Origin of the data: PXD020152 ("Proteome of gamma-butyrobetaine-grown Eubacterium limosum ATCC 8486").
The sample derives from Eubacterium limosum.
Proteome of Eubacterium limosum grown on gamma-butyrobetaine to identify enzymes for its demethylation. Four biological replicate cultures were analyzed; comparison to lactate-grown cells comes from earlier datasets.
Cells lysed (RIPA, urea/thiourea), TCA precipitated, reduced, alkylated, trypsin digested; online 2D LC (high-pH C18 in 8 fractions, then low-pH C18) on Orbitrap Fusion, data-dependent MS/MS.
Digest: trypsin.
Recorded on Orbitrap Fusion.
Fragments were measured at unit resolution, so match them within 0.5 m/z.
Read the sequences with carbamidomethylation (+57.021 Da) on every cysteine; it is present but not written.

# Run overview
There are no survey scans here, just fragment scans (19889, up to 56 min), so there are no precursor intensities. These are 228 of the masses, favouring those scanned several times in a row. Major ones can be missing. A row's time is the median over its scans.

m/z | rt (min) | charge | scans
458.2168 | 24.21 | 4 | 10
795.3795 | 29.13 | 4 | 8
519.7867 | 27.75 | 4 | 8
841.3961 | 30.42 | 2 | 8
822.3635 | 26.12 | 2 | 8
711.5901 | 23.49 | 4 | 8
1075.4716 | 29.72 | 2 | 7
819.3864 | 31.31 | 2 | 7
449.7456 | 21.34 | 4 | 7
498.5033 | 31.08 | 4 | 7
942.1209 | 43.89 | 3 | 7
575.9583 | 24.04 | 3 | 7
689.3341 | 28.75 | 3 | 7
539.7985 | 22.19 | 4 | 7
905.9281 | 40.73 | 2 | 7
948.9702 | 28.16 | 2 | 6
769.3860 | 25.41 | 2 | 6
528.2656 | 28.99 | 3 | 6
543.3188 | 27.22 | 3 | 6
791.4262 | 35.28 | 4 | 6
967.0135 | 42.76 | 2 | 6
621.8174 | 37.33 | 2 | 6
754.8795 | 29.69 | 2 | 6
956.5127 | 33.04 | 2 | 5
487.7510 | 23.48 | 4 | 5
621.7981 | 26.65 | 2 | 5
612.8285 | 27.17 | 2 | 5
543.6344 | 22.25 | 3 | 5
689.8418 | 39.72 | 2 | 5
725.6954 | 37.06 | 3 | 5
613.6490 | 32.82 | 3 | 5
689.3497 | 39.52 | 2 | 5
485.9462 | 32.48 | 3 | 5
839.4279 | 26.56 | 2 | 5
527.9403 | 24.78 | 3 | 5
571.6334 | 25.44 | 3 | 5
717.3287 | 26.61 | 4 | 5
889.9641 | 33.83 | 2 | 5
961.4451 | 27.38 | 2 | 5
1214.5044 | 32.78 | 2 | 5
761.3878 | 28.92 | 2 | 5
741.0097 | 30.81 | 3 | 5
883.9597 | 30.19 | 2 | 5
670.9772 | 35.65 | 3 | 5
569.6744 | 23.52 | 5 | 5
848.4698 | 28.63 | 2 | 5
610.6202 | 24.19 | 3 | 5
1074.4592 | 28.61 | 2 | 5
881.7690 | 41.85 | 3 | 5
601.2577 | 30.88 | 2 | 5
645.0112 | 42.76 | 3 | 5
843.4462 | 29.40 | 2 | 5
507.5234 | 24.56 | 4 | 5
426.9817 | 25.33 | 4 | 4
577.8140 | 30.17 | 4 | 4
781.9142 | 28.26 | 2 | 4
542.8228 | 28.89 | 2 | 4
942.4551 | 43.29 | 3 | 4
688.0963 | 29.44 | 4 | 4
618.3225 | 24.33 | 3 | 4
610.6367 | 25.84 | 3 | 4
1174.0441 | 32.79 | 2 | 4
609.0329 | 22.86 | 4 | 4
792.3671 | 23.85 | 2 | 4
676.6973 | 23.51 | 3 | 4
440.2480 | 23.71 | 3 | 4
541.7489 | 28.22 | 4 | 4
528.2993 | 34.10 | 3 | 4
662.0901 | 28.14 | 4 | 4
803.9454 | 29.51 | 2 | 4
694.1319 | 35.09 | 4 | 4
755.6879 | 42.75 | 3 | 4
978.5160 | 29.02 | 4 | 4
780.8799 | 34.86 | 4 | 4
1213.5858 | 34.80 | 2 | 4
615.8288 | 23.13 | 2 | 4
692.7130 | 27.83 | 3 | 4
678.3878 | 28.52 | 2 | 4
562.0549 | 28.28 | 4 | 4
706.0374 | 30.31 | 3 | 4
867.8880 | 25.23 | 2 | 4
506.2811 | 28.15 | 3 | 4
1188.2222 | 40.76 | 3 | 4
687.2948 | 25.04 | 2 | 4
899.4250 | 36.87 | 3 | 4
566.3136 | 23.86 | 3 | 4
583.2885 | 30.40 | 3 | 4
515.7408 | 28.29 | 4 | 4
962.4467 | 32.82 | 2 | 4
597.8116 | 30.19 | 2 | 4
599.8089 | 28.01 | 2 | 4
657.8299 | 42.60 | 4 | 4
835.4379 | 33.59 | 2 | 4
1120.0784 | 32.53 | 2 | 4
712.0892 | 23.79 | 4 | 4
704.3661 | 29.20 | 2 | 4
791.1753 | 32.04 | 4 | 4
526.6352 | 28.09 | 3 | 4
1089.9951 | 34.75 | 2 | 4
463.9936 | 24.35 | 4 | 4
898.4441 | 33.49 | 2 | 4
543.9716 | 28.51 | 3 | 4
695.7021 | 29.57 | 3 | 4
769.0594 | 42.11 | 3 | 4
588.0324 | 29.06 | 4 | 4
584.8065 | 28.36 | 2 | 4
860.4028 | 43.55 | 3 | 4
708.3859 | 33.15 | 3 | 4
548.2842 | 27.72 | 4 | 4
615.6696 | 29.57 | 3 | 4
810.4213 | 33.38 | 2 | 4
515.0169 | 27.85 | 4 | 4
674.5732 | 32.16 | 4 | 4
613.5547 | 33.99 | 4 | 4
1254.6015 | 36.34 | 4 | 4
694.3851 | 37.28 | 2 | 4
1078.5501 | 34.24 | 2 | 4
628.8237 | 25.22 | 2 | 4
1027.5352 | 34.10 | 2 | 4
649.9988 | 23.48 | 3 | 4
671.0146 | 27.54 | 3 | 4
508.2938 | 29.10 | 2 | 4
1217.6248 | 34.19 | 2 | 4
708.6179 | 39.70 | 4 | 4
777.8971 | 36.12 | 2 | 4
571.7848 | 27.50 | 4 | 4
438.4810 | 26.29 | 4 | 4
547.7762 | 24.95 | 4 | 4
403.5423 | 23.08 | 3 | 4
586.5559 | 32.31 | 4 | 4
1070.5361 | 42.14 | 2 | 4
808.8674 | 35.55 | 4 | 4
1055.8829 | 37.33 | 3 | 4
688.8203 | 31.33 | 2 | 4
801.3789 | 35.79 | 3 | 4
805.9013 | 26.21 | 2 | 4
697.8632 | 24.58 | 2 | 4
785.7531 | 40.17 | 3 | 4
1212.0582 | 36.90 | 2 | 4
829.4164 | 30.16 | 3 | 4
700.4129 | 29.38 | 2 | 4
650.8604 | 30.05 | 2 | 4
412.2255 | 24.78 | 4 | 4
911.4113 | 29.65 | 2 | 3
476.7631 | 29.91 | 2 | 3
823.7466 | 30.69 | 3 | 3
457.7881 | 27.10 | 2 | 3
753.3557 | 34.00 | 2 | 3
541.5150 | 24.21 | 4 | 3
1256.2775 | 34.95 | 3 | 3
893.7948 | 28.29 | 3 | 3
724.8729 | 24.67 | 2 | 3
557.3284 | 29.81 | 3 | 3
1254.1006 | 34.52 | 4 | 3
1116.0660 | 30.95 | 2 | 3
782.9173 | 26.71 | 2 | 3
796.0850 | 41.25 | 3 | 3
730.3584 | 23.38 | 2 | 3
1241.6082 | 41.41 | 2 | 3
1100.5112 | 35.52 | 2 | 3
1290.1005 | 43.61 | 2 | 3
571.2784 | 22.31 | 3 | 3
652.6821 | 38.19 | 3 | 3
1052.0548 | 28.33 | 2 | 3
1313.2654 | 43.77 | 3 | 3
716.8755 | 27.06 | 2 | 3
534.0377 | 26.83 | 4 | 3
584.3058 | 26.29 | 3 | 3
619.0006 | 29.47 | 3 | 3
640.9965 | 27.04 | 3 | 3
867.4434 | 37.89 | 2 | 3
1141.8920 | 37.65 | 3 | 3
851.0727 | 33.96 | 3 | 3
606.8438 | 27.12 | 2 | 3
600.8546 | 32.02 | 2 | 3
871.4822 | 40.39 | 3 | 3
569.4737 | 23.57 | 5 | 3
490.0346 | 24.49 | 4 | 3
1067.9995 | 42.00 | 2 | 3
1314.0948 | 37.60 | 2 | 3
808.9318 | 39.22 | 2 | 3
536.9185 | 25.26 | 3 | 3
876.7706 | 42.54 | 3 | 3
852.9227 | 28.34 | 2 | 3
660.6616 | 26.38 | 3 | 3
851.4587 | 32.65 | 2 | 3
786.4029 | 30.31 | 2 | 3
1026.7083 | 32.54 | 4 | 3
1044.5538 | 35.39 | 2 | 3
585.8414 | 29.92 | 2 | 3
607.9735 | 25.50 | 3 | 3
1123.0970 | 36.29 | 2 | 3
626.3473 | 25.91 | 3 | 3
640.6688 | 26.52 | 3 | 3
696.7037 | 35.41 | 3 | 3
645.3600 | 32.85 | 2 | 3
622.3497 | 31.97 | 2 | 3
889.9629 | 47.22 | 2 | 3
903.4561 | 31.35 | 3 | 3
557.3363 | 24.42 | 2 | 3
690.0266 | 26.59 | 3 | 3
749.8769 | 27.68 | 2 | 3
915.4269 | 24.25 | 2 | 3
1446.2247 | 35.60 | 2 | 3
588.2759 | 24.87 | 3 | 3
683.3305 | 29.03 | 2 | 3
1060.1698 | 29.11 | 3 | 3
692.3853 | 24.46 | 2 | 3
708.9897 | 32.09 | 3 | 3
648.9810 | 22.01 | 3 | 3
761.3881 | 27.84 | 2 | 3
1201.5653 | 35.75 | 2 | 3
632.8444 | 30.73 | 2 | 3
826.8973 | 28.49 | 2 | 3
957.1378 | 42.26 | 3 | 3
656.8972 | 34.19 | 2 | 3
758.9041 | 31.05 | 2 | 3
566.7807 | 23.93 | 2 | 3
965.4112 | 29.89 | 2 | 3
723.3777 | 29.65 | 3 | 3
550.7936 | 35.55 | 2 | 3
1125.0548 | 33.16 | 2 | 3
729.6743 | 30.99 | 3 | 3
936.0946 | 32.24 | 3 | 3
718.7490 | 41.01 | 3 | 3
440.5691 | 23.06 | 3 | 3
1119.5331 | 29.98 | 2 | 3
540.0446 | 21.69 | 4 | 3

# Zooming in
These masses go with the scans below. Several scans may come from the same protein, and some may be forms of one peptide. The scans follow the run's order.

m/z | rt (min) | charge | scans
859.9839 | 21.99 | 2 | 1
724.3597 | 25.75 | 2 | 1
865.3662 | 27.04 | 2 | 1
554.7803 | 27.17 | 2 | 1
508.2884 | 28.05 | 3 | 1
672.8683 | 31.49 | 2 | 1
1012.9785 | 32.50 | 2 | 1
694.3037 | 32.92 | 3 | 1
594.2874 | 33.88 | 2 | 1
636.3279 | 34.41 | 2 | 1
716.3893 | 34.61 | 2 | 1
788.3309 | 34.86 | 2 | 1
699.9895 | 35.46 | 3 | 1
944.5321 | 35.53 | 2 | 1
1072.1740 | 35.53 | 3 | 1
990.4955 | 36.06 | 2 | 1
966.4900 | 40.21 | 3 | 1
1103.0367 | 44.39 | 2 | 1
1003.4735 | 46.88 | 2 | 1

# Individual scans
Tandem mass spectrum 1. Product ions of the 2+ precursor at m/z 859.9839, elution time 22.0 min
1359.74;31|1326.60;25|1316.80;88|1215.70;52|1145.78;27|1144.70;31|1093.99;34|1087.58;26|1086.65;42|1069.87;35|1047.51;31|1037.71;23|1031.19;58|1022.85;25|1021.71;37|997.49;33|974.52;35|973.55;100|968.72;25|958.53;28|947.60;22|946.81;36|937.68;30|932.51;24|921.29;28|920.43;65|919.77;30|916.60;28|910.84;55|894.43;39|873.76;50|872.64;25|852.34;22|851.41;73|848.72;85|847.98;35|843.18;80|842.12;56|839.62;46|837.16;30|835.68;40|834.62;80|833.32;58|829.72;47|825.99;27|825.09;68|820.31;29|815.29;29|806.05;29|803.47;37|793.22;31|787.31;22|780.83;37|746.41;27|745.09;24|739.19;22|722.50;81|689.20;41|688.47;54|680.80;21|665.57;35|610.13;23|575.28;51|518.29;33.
Matched peaks: y5 575.28, y6 688.47, y8 916.60, y9 973.55, y10 1086.65, y11 1215.70, y12 1316.80, b7 746.41, b8 803.47, b9 932.51, b11 1144.70, y9 iso1 974.52, y10 iso1 1087.58, b11 iso1 1145.78
Potential peptides:
#1 FGVVTEIGEVLSIDLK (99%)
Source protein: Thioredoxin reductase (B2M23_00635, A0AAC9QR05)

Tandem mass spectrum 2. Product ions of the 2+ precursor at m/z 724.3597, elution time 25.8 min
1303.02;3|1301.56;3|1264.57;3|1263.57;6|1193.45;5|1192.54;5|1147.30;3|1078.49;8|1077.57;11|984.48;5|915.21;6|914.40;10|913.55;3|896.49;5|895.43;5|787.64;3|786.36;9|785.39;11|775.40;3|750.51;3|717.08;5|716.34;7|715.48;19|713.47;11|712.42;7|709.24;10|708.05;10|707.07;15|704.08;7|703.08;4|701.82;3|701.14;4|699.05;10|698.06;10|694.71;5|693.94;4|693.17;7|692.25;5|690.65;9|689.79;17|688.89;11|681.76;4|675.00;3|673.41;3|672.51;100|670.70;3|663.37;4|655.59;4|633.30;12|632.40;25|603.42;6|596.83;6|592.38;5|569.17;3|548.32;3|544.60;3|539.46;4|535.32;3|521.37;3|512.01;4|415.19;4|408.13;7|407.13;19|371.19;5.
Matched peaks: y3 407.13, y4 535.32, y6 785.39, y7 914.40, y8 1077.57, y9 1192.54, y9(2+) 596.83, y10 1263.57, y10(2+) 632.40, y11(2+) 688.89, b4 371.19, b6 663.37, b11 1301.56, y7-H2O 896.49, precursor-H2O(2+) 715.48, y3 iso1 408.13, y7 iso1 915.21, y8 iso1 1078.49, y10 iso1 1264.57
Potential peptides:
#1 ALADYESYKPYK (99%)
Source protein: Ppx/GppA phosphatase family protein (PTZ04_21125, A0ABT5UUX9)

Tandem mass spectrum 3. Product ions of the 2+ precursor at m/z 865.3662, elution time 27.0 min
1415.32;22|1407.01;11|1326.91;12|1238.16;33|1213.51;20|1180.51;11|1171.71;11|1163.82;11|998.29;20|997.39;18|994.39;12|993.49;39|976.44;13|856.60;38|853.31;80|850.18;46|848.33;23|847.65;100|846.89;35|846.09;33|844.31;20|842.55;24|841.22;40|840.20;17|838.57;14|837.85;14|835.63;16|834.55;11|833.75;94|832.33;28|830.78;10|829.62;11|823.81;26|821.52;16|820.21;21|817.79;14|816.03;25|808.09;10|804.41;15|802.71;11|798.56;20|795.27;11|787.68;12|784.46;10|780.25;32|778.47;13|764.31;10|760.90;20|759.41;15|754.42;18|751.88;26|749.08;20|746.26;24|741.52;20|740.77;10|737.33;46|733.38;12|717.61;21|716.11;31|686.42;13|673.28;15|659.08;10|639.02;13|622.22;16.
Matched peaks: y5 622.22, y6 737.33, y7 850.18, y8 997.39, y10 1213.51, y14(2+) 808.09, b7 733.38, b9 993.49, y7-H2O 832.33, b9-NH3 976.44, precursor-H2O(2+) 856.60, b9 iso1 994.39
Potential peptides:
#1 DAENSSEFIDM[+15.9949]AEQK (99%)
Source protein: Ppx/GppA phosphatase family protein (PTZ04_21125, A0ABT5UUX9)

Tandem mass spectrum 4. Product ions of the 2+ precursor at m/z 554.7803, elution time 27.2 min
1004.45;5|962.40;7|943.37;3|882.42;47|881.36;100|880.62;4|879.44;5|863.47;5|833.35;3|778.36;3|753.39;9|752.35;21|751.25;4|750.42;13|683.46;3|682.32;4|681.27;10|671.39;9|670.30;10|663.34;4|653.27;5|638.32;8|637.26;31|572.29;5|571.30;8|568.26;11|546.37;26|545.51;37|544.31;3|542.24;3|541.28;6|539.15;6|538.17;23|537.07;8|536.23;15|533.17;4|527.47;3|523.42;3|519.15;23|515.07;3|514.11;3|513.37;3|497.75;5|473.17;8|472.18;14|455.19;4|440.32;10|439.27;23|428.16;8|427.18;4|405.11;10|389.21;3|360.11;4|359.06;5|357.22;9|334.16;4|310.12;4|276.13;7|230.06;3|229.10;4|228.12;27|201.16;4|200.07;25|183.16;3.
Matched peaks: y2 310.12, y3 439.27, y4 568.26, y5 681.27, y6 752.35, y7 881.36, y8(2+) 497.75, b2 228.12, b3 357.22, b4 428.16, b5 541.28, b6 670.30, b8 962.40, y5-H2O 663.34, y7-H2O 863.47, b6-NH3 653.27, a2 200.07, precursor-H2O(2+) 545.51, b5 iso1 542.24, y5 iso1 682.32, y6 iso1 753.39, y7 iso1 882.42
Potential peptides:
#1 NIEALEEYK (99%)
Source protein: Ppx/GppA phosphatase family protein (PTZ04_21125, A0ABT5UUX9)

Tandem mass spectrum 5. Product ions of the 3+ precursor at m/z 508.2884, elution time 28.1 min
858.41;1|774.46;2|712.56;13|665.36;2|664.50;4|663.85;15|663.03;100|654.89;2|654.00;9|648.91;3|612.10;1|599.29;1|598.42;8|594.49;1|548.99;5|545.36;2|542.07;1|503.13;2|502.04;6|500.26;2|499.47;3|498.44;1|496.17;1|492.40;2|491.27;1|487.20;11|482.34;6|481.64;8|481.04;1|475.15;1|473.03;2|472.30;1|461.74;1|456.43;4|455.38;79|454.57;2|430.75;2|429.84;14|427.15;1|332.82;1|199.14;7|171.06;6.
Matched peaks: y10(2+) 548.99, y12(2+) 663.03, y13(2+) 712.56, b2 199.14, y12-H2O(2+) 654.00, a2 171.06, y11(2+) or y6-H2O 598.42
Potential peptides:
#1 VVEVLHDDLVTGVK (99%)
Source protein: Thioredoxin reductase (B2M23_00635, A0AAC9QR05)

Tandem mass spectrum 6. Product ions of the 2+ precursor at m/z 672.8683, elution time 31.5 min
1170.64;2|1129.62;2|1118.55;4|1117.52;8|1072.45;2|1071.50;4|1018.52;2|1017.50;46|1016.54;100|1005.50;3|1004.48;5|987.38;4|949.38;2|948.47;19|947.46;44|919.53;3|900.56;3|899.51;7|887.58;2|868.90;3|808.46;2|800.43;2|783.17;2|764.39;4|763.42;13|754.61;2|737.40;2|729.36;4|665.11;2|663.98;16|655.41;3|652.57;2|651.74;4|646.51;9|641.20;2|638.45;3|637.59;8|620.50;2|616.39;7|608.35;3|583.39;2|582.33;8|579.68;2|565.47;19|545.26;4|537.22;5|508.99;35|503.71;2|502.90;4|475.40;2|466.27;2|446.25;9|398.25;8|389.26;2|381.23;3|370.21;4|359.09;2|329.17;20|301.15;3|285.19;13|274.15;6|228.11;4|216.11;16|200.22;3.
Matched peaks: y2 274.15, y3 389.26, y4 446.25, y5 545.26, y6 616.39, y7 763.42, y9 919.53, y10 1016.54, y10(2+) 508.99, y11(2+) 565.47, b2 216.11, b3 329.17, b6 582.33, b7 729.36, b8 800.43, b9 899.51, b11 1071.50, b12 1170.64, b5-NH3 466.27, a3 301.15, a4 398.25, precursor-H2O(2+) 663.98, b6 iso1 583.39, y7 iso1 764.39, b9 iso1 900.56, y10 iso1 1017.50, b11 iso1 1072.45
Potential peptides:
#1 TNIPGVFAVGDVR (99%)
Source protein: Thioredoxin reductase (B2M23_00635, A0AAC9QR05)

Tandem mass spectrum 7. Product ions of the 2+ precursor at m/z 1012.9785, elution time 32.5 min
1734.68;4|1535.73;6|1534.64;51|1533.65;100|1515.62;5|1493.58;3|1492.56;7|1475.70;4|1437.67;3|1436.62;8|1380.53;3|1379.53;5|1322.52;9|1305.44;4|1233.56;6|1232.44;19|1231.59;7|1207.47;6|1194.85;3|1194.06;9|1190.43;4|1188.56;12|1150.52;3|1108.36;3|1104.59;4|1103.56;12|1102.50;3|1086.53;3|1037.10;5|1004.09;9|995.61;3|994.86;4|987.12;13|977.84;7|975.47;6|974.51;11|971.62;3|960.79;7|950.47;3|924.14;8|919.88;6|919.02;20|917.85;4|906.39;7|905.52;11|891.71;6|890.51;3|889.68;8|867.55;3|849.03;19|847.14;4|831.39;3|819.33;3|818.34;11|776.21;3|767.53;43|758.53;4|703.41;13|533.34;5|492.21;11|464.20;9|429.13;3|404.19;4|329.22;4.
Matched peaks: y4 404.19, y5 533.34, y7 703.41, y8 818.34, y10 974.51, y11 1103.56, y12 1232.44, y14 1436.62, y15 1533.65, y15(2+) 767.53, y16(2+) 849.03, b3 329.22, b4 492.21, b10 1108.36, b11 1207.47, b12 1322.52, b13 1379.53, b14 1492.56, b16 1734.68, y11-NH3 1086.53, y15-H2O 1515.62, b7-NH3 776.21, b11-NH3 1190.43, b12-NH3 1305.44, b14-NH3 1475.70, a4 464.20, precursor-H2O(2+) 1004.09, y8 iso1 819.33, y10 iso1 975.47, y11 iso1 1104.59, y12 iso1 1233.56, b13 iso1 1380.53, y14 iso1 1437.67, b14 iso1 1493.58, y15 iso1 1534.64
Potential peptides:
#1 VDNYPGFEEGVDGIELSGK (99%)
Source protein: Thioredoxin reductase (B2M23_00635, A0AAC9QR05)

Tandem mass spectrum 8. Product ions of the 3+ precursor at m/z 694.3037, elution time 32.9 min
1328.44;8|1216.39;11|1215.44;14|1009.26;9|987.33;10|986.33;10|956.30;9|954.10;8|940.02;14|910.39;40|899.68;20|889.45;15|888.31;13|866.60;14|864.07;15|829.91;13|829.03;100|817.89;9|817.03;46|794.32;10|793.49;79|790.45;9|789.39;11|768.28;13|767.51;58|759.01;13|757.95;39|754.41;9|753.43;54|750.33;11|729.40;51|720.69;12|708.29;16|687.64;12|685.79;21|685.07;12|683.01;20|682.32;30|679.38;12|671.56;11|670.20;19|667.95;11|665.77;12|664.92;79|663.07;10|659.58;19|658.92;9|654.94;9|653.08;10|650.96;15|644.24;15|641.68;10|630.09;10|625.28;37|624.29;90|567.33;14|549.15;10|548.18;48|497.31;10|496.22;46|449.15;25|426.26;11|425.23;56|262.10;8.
Matched peaks: y2 262.10, y3 425.23, y4 496.22, y5 567.33, y6 624.29, y7 753.43, y11(2+) 630.09, y13(2+) 767.51, y14(2+) 817.03, y15(2+) 866.60, y16(2+) 940.02, b4 449.15, b6 708.29, b8 986.33, b10 1215.44, b11 1328.44, b11(2+) 664.92, b12(2+) 729.40, b13(2+) 757.95, b14(2+) 793.49, b15(2+) 829.03, b16(2+) 910.39, b17(2+) 954.10, b5 or y10(2+) 548.18, y3 iso1 426.26, y4 iso1 497.31, y6 iso1 625.28, y7 iso1 754.41, b10 iso1 1216.39
Potential peptides:
#1 DSFVVCDYDNLEGAAYSR (99%)
Source protein: Ppx/GppA phosphatase family protein (PTZ04_21125, A0ABT5UUX9)

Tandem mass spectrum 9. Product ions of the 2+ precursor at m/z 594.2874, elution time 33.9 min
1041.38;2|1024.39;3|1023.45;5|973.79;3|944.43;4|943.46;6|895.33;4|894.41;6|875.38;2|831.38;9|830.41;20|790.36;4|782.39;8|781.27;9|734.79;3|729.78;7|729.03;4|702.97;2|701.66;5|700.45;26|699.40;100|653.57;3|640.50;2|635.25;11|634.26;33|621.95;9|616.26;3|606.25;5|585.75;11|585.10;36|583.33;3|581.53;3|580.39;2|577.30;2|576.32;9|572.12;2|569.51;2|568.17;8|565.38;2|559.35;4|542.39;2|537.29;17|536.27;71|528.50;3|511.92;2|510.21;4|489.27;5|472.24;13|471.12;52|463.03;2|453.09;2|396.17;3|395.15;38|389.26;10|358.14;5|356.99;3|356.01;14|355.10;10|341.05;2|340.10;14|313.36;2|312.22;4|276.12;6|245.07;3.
Matched peaks: y2 276.12, y3 389.26, y4 536.27, y5 699.40, y6 830.41, y7 943.46, b2 245.07, b3 358.14, b4 489.27, b8 1041.38, b3-H2O 340.10, b4-H2O 471.12, b5-H2O 634.26, b6-H2O 781.27, b7-H2O 894.41, b8-H2O 1023.45, precursor-H2O(2+) 585.10, b4-H2O iso1 472.24, y4 iso1 537.29, b5-H2O iso1 635.25, y5 iso1 700.45, y6 iso1 831.38, b7-H2O iso1 895.33, y7 iso1 944.43, b8-H2O iso1 1024.39
Potential peptides:
#1 EDLMYFIEK (99%)
Source protein: FprA family A-type flavoprotein (B2M23_14785, A0AAC9QWE3)

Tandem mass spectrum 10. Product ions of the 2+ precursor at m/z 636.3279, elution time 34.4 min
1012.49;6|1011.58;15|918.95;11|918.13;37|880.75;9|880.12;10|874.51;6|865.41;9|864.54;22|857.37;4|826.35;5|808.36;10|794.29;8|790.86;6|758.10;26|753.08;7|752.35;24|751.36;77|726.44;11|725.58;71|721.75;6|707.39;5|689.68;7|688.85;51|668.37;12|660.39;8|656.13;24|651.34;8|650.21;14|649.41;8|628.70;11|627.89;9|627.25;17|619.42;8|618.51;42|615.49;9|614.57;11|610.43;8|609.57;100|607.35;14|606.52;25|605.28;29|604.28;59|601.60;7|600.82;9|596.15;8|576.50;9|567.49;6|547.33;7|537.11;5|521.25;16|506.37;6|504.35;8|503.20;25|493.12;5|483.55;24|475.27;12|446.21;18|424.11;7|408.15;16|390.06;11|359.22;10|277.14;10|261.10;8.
Matched peaks: y3 359.22, y4 446.21, y5 547.33, y6 604.28, y7 751.36, y8 864.54, y9 1011.58, y9(2+) 506.37, b2 261.10, b3 408.15, b4 521.25, b5 668.37, b6 725.58, b7 826.35, b3-H2O 390.06, b4-H2O 503.20, b5-H2O 650.21, b6-H2O 707.39, b7-H2O 808.36, a4 493.12, precursor-H2O(2+) 627.25, b4-H2O iso1 504.35, y6 iso1 605.28, b5-H2O iso1 651.34, b6 iso1 726.44, y7 iso1 752.35, y8 iso1 865.41, y9 iso1 1012.49
Potential peptides:
#1 EMFIFGTSALR (99%)
Source protein: Ppx/GppA phosphatase family protein (PTZ04_21125, A0ABT5UUX9)

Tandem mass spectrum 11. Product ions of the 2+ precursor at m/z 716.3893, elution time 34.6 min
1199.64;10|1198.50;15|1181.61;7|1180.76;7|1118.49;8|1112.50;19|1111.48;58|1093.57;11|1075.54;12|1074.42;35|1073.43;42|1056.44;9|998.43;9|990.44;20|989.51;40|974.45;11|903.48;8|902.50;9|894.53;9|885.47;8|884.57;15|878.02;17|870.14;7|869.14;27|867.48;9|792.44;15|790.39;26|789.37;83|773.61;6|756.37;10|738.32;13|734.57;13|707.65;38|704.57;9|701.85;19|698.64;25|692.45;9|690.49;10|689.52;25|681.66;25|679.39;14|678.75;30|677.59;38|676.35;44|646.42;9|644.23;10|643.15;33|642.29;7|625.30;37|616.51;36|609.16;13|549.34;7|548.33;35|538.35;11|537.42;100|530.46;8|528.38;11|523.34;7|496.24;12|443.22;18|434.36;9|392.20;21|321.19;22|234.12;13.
Matched peaks: y2 234.12, y3 321.19, y4 434.36, y5 548.33, y6 676.35, y7 789.37, y8 902.50, y9 989.51, y10 1118.49, y11(2+) 616.51, b4 443.22, b7 756.37, b9 998.43, b10 1111.48, b11 1198.50, b6-H2O 625.30, b7-H2O 738.32, b8-NH3 867.48, b10-H2O 1093.57, b11-H2O 1180.76, b11-NH3 1181.61, b8 or y8-H2O 884.57, precursor-H2O(2+) 707.65, y5 iso1 549.34, y7 iso1 790.39, y9 iso1 990.44, b10 iso1 1112.50, b11 iso1 1199.64
Potential peptides:
#1 AELESIIQNLSSK (99%)
Source protein: Ppx/GppA phosphatase family protein (PTZ04_21125, A0ABT5UUX9)

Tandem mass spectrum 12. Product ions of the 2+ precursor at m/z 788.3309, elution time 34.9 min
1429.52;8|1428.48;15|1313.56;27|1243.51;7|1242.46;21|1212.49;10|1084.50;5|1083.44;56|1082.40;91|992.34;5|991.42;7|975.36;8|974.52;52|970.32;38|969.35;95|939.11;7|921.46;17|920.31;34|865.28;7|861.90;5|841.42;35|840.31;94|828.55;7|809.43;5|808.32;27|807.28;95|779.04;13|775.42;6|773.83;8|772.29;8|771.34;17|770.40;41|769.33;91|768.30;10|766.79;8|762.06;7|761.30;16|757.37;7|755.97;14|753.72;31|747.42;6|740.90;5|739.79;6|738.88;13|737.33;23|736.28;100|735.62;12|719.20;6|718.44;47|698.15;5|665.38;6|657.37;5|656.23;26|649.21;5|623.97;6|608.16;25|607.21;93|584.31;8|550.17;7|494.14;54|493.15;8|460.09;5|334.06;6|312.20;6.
Matched peaks: y3 334.06, y4 494.14, y5 607.21, y6 736.28, y7 807.28, y8 920.31, y9 1083.44, y10 1212.49, b4 493.15, b5 656.23, b6 769.33, b7 840.31, b8 969.35, b9 1082.40, b10 1242.46, b11 1313.56, b12 1428.48, y5 iso1 608.16, b5 iso1 657.37, y6 iso1 737.33, b6 iso1 770.40, y7 iso1 808.32, b7 iso1 841.42, y8 iso1 921.46, b8 iso1 970.32, y9 iso1 1084.50, b10 iso1 1243.51, b12 iso1 1429.52
Potential peptides:
#1 YAEEYLAELCADE (99%)
Source protein: Thioredoxin reductase (B2M23_00635, A0AAC9QR05)

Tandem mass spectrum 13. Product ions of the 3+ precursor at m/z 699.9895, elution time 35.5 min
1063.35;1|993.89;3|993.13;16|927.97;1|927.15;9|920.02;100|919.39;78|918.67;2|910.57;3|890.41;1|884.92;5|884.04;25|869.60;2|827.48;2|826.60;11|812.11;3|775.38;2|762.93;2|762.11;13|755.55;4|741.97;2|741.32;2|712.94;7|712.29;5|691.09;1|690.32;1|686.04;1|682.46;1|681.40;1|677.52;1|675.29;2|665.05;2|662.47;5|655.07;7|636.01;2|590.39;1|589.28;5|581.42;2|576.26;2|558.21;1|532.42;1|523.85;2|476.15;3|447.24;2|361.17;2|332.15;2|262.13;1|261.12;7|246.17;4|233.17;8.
Matched peaks: y2 246.17, y4 476.15, y5 589.28, y10(2+) 655.07, y11(2+) 712.29, y12(2+) 762.11, y13(2+) 826.60, y14(2+) 884.04, y15(2+) 919.39, y16(2+) 993.13, b2 261.12, b12(2+) 755.55, b13(2+) 812.11, b15(2+) 927.15, y15-H2O(2+) 910.57, a2 233.17, y5 iso1 590.39
Potential peptides:
#1 LFADEVDFDRDWLDDAR (99%)
Source protein: FprA family A-type flavoprotein (B2M23_14785, A0AAC9QWE3)

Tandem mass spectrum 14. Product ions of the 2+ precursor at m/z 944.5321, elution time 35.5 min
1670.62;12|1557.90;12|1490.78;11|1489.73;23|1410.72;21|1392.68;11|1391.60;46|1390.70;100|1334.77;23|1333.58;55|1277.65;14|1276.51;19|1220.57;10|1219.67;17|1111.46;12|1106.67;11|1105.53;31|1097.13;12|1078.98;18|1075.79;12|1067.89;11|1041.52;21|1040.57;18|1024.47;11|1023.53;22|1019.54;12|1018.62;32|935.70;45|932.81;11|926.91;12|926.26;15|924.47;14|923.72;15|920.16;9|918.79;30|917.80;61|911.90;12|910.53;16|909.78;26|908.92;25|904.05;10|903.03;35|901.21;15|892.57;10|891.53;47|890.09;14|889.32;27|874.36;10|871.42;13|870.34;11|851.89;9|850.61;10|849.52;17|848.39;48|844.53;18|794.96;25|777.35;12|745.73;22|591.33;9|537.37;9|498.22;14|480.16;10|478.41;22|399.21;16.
Matched peaks: y5 591.33, y7 777.35, y8 848.39, y10 1018.62, y11 1105.53, y12 1219.67, y13 1276.51, y14 1333.58, y15 1390.70, y16 1489.73, y17(2+) 794.96, y18(2+) 844.53, b4 399.21, b5 498.22, b10 870.34, b12 1040.57, b13 1111.46, b16 1410.72, b17 1557.90, b5-H2O 480.16, b6-H2O 537.37, b12-NH3 1023.53, precursor-H2O(2+) 935.70, y8 iso1 849.52, y10 iso1 1019.54, b12-NH3 iso1 1024.47, y11 iso1 1106.67, y12 iso1 1220.57, y13 iso1 1277.65, y14 iso1 1334.77, y15 iso1 1391.60, y16 iso1 1490.78
Potential peptides:
#1 TVVVVGGGNSAVADALFLAK (99%)
Source protein: Thioredoxin reductase (B2M23_00635, A0AAC9QR05)

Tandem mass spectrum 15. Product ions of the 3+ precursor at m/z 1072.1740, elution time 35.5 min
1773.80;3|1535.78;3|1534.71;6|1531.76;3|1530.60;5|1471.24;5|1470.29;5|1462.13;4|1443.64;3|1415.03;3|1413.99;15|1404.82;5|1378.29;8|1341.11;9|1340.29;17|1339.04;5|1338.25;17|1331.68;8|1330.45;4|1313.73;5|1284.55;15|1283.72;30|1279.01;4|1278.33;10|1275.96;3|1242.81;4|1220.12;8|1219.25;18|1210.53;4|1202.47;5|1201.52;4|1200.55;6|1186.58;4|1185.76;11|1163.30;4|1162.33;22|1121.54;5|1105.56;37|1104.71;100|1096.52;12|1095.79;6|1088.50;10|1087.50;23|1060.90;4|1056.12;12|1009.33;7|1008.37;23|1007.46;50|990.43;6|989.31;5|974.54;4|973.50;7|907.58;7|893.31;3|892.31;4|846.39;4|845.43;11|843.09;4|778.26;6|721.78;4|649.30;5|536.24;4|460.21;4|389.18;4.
Matched peaks: y4 460.21, y8 845.43, y9 973.50, y10 1087.50, y11 1200.55, y15(2+) 843.09, y16(2+) 907.58, y19(2+) 1056.12, y20(2+) 1104.71, y21(2+) 1162.33, y22(2+) 1219.25, y23(2+) 1283.72, y24(2+) 1340.29, b5 536.24, b6 649.30, b8 892.31, b12 1330.45, b14 1530.60, b20(2+) 1121.54, b21(2+) 1185.76, b23(2+) 1278.33, b25(2+) 1378.29, b27(2+) 1470.29, b28(2+) 1534.71, b9-NH3 990.43, b9 or y18(2+) 1007.46, y25(2+) or b26(2+) 1413.99, y8 iso1 846.39, b8 iso1 893.31, y9 iso1 974.54, y10 iso1 1088.50, b14 iso1 1531.76
Potential peptides:
#1 STEAFIENDPPEAEELNQLNQNAAEALEK (99%)
Source protein: Ppx/GppA phosphatase family protein (PTZ04_21125, A0ABT5UUX9)

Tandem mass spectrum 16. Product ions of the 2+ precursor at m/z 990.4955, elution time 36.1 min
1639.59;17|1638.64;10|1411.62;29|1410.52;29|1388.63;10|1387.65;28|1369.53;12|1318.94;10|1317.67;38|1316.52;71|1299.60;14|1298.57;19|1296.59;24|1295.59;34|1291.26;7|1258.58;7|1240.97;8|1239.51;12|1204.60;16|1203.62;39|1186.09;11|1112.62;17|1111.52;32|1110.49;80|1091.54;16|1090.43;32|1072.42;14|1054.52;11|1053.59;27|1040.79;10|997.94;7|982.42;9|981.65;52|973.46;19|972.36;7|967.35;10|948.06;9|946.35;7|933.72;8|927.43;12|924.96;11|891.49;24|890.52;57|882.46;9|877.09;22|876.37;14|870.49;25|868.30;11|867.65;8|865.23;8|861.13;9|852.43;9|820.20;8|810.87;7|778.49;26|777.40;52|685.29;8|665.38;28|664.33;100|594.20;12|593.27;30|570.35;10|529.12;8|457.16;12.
Matched peaks: y5 593.27, y6 664.33, y7 777.40, y8 890.52, y9 1053.59, y10 1110.49, y12 1295.59, y13 1410.52, y15 1638.64, y15(2+) 820.20, y16(2+) 876.37, b4 457.16, b5 570.35, b6 685.29, b8 870.49, b9 927.43, b10 1090.43, b11 1203.62, b12 1316.52, b13 1387.65, y15-H2O(2+) 810.87, y16-H2O(2+) 867.65, b8-H2O 852.43, b10-H2O 1072.42, b12-H2O 1298.57, precursor-H2O(2+) 981.65, y5 iso1 594.20, y6 iso1 665.38, y7 iso1 778.49, y8 iso1 891.49, y9 iso1 1054.52, b10 iso1 1091.54, y10 iso1 1111.52, b11 iso1 1204.60, y12 iso1 1296.59, b12 iso1 1317.67, b13 iso1 1388.63, y13 iso1 1411.62
Potential peptides:
#1 DILDLDGQGYLIADETTK (99%)
Source protein: Thioredoxin reductase (B2M23_00635, A0AAC9QR05)

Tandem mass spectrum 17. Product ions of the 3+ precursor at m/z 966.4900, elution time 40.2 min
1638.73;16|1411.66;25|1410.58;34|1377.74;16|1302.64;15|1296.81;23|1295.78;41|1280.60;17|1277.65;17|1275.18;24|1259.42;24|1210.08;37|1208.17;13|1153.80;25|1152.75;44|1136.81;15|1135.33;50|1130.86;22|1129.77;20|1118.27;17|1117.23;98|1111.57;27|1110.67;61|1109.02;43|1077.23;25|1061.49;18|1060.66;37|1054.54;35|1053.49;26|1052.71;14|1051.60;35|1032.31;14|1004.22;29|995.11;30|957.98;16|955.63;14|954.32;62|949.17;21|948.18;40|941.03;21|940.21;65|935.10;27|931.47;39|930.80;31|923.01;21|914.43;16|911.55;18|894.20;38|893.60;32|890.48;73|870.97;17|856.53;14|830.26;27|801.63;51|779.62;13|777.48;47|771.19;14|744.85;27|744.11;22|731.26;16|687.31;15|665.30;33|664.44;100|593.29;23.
Matched peaks: y5 593.29, y6 664.44, y7 777.48, y8 890.48, y9 1053.49, y10 1110.67, y12 1295.78, y13 1410.58, y15 1638.73, y19(2+) 1054.54, b13(2+) 744.11, b14(2+) 801.63, b15(2+) 830.26, b16(2+) 894.20, b18(2+) 1004.22, b19(2+) 1060.66, b20(2+) 1117.23, b21(2+) 1152.75, b22(2+) 1210.08, y12-H2O 1277.65, y6 iso1 665.30, y10 iso1 1111.57, y12 iso1 1296.81, y13 iso1 1411.66
Potential peptides:
#1 TPNTDIFKDILDLDGQGYLIADETTK at M+1 (99%)
Source protein: Thioredoxin reductase (B2M23_00635, A0AAC9QR05)

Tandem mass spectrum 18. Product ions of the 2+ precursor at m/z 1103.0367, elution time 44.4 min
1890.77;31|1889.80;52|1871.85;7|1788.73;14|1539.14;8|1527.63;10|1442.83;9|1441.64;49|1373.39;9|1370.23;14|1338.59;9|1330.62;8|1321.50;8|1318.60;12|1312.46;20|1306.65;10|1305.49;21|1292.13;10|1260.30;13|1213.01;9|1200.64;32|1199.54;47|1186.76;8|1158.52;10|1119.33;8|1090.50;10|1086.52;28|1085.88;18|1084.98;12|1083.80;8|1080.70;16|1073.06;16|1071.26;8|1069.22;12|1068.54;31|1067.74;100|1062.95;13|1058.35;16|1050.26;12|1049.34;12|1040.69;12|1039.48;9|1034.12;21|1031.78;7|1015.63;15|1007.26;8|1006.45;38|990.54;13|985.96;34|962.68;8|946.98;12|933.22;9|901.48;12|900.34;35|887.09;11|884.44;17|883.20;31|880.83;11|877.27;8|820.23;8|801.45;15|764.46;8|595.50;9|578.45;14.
Matched peaks: y7 764.46, y9 1006.45, y10 1119.33, y12 1305.49, y19(2+) 1067.74, b7 801.45, b8 900.34, b9 1015.63, b10 1086.52, b11 1199.54, b12 1312.46, b13 1441.64, b16 1788.73, b17 1889.80, b8-NH3 883.20, b17-H2O 1871.85, b8 iso1 901.48, y9 iso1 1007.26, b11 iso1 1200.64, y12 iso1 1306.65, b13 iso1 1442.83, b17 iso1 1890.77
Potential peptides:
#1 AKELDMLVDAILESMETPEA (99%)
Source protein: FprA family A-type flavoprotein (B2M23_14785, A0AAC9QWE3)

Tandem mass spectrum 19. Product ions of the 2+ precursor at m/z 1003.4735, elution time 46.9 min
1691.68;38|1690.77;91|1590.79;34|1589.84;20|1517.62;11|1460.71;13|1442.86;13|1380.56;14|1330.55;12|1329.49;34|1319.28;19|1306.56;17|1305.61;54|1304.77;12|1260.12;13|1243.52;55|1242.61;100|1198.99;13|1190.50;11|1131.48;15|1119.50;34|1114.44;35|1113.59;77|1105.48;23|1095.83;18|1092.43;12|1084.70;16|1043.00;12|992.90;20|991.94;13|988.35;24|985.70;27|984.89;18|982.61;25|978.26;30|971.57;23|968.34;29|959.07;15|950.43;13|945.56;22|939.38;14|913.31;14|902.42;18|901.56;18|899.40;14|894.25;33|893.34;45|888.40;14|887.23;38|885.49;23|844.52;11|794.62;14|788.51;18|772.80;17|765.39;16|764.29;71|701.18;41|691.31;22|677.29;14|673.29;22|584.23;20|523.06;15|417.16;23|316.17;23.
Against scan 18, the neutral mass is about 199.13 Da lighter. Shared peaks include that scan's y7, y10 and y12. Moved by the same mass: scan 18's b8 to 701.18 (b6 here), b10 to 887.23 (b8 here), b12 to 1113.59 (b10 here), b13 to 1242.61 (b11 here), b16 to 1589.84 (b14 here).
Matched peaks: y3 316.17, y4 417.16, y6 677.29, y7 764.29, y8 893.34, y10 1119.50, y11 1190.50, y12 1305.61, y14 1517.62, b6 701.18, b8 887.23, b10 1113.59, b11 1242.61, b12 1329.49, b13 1460.71, b14 1589.84, b15 1690.77, b5-H2O 584.23, a6 673.29, y7 iso1 765.39, b8 iso1 888.40, y8 iso1 894.25, b10 iso1 1114.44, b11 iso1 1243.52, y12 iso1 1306.56, b12 iso1 1330.55, b15 iso1 1691.68
Potential peptides:
#1 ELDMLVDAILESMETPEA (99%)
Source protein: FprA family A-type flavoprotein (B2M23_14785, A0AAC9QWE3)

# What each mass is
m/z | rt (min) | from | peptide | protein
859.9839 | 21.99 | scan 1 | FGVVTEIGEVLSIDLK | Thioredoxin reductase (A0AAC9QR05)
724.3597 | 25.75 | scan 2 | ALADYESYKPYK | Ppx/GppA phosphatase family protein (A0ABT5UUX9)
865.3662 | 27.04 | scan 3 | DAENSSEFIDM[+15.9949]AEQK | Ppx/GppA phosphatase family protein (A0ABT5UUX9)
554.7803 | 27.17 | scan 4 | NIEALEEYK | Ppx/GppA phosphatase family protein (A0ABT5UUX9)
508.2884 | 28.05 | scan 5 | VVEVLHDDLVTGVK | Thioredoxin reductase (A0AAC9QR05)
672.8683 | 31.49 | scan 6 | TNIPGVFAVGDVR | Thioredoxin reductase (A0AAC9QR05)
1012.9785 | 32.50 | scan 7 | VDNYPGFEEGVDGIELSGK | Thioredoxin reductase (A0AAC9QR05)
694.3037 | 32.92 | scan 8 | DSFVVCDYDNLEGAAYSR | Ppx/GppA phosphatase family protein (A0ABT5UUX9)
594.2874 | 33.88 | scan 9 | EDLMYFIEK | FprA family A-type flavoprotein (A0AAC9QWE3)
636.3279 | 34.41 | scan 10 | EMFIFGTSALR | Ppx/GppA phosphatase family protein (A0ABT5UUX9)
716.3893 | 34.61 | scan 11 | AELESIIQNLSSK | Ppx/GppA phosphatase family protein (A0ABT5UUX9)
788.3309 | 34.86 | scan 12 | YAEEYLAELCADE | Thioredoxin reductase (A0AAC9QR05)
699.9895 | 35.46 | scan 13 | LFADEVDFDRDWLDDAR | FprA family A-type flavoprotein (A0AAC9QWE3)
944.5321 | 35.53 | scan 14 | TVVVVGGGNSAVADALFLAK | Thioredoxin reductase (A0AAC9QR05)
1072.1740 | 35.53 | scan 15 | STEAFIENDPPEAEELNQLNQNAAEALEK | Ppx/GppA phosphatase family protein (A0ABT5UUX9)
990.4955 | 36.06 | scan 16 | DILDLDGQGYLIADETTK | Thioredoxin reductase (A0AAC9QR05)
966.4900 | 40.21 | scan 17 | TPNTDIFKDILDLDGQGYLIADETTK at M+1 | Thioredoxin reductase (A0AAC9QR05)
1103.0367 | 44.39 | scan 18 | AKELDMLVDAILESMETPEA | FprA family A-type flavoprotein (A0AAC9QWE3)
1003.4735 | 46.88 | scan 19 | ELDMLVDAILESMETPEA | FprA family A-type flavoprotein (A0AAC9QWE3)

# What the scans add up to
- Scans 1, 5, 6, 7, 12, 14, 16 and 17: 8 peptides of Thioredoxin reductase (B2M23_00635, A0AAC9QR05). These scans cover residues 49-67, 75-90, 147-166, 204-217, 241-279 and 299-311 of its 311 residues.
- Scans 2, 3, 4, 8, 10, 11 and 15: 7 peptides of Ppx/GppA phosphatase family protein (PTZ04_21125, A0ABT5UUX9). These scans cover residues 67-75, 85-110, 172-212, 246-258 and 294-311 of its 317 residues.
- Scans 9, 13, 18 and 19: 4 peptides of FprA family A-type flavoprotein (B2M23_14785, A0AAC9QWE3). These scans cover residues 179-195, 236-244 and 388-407 of its 407 residues.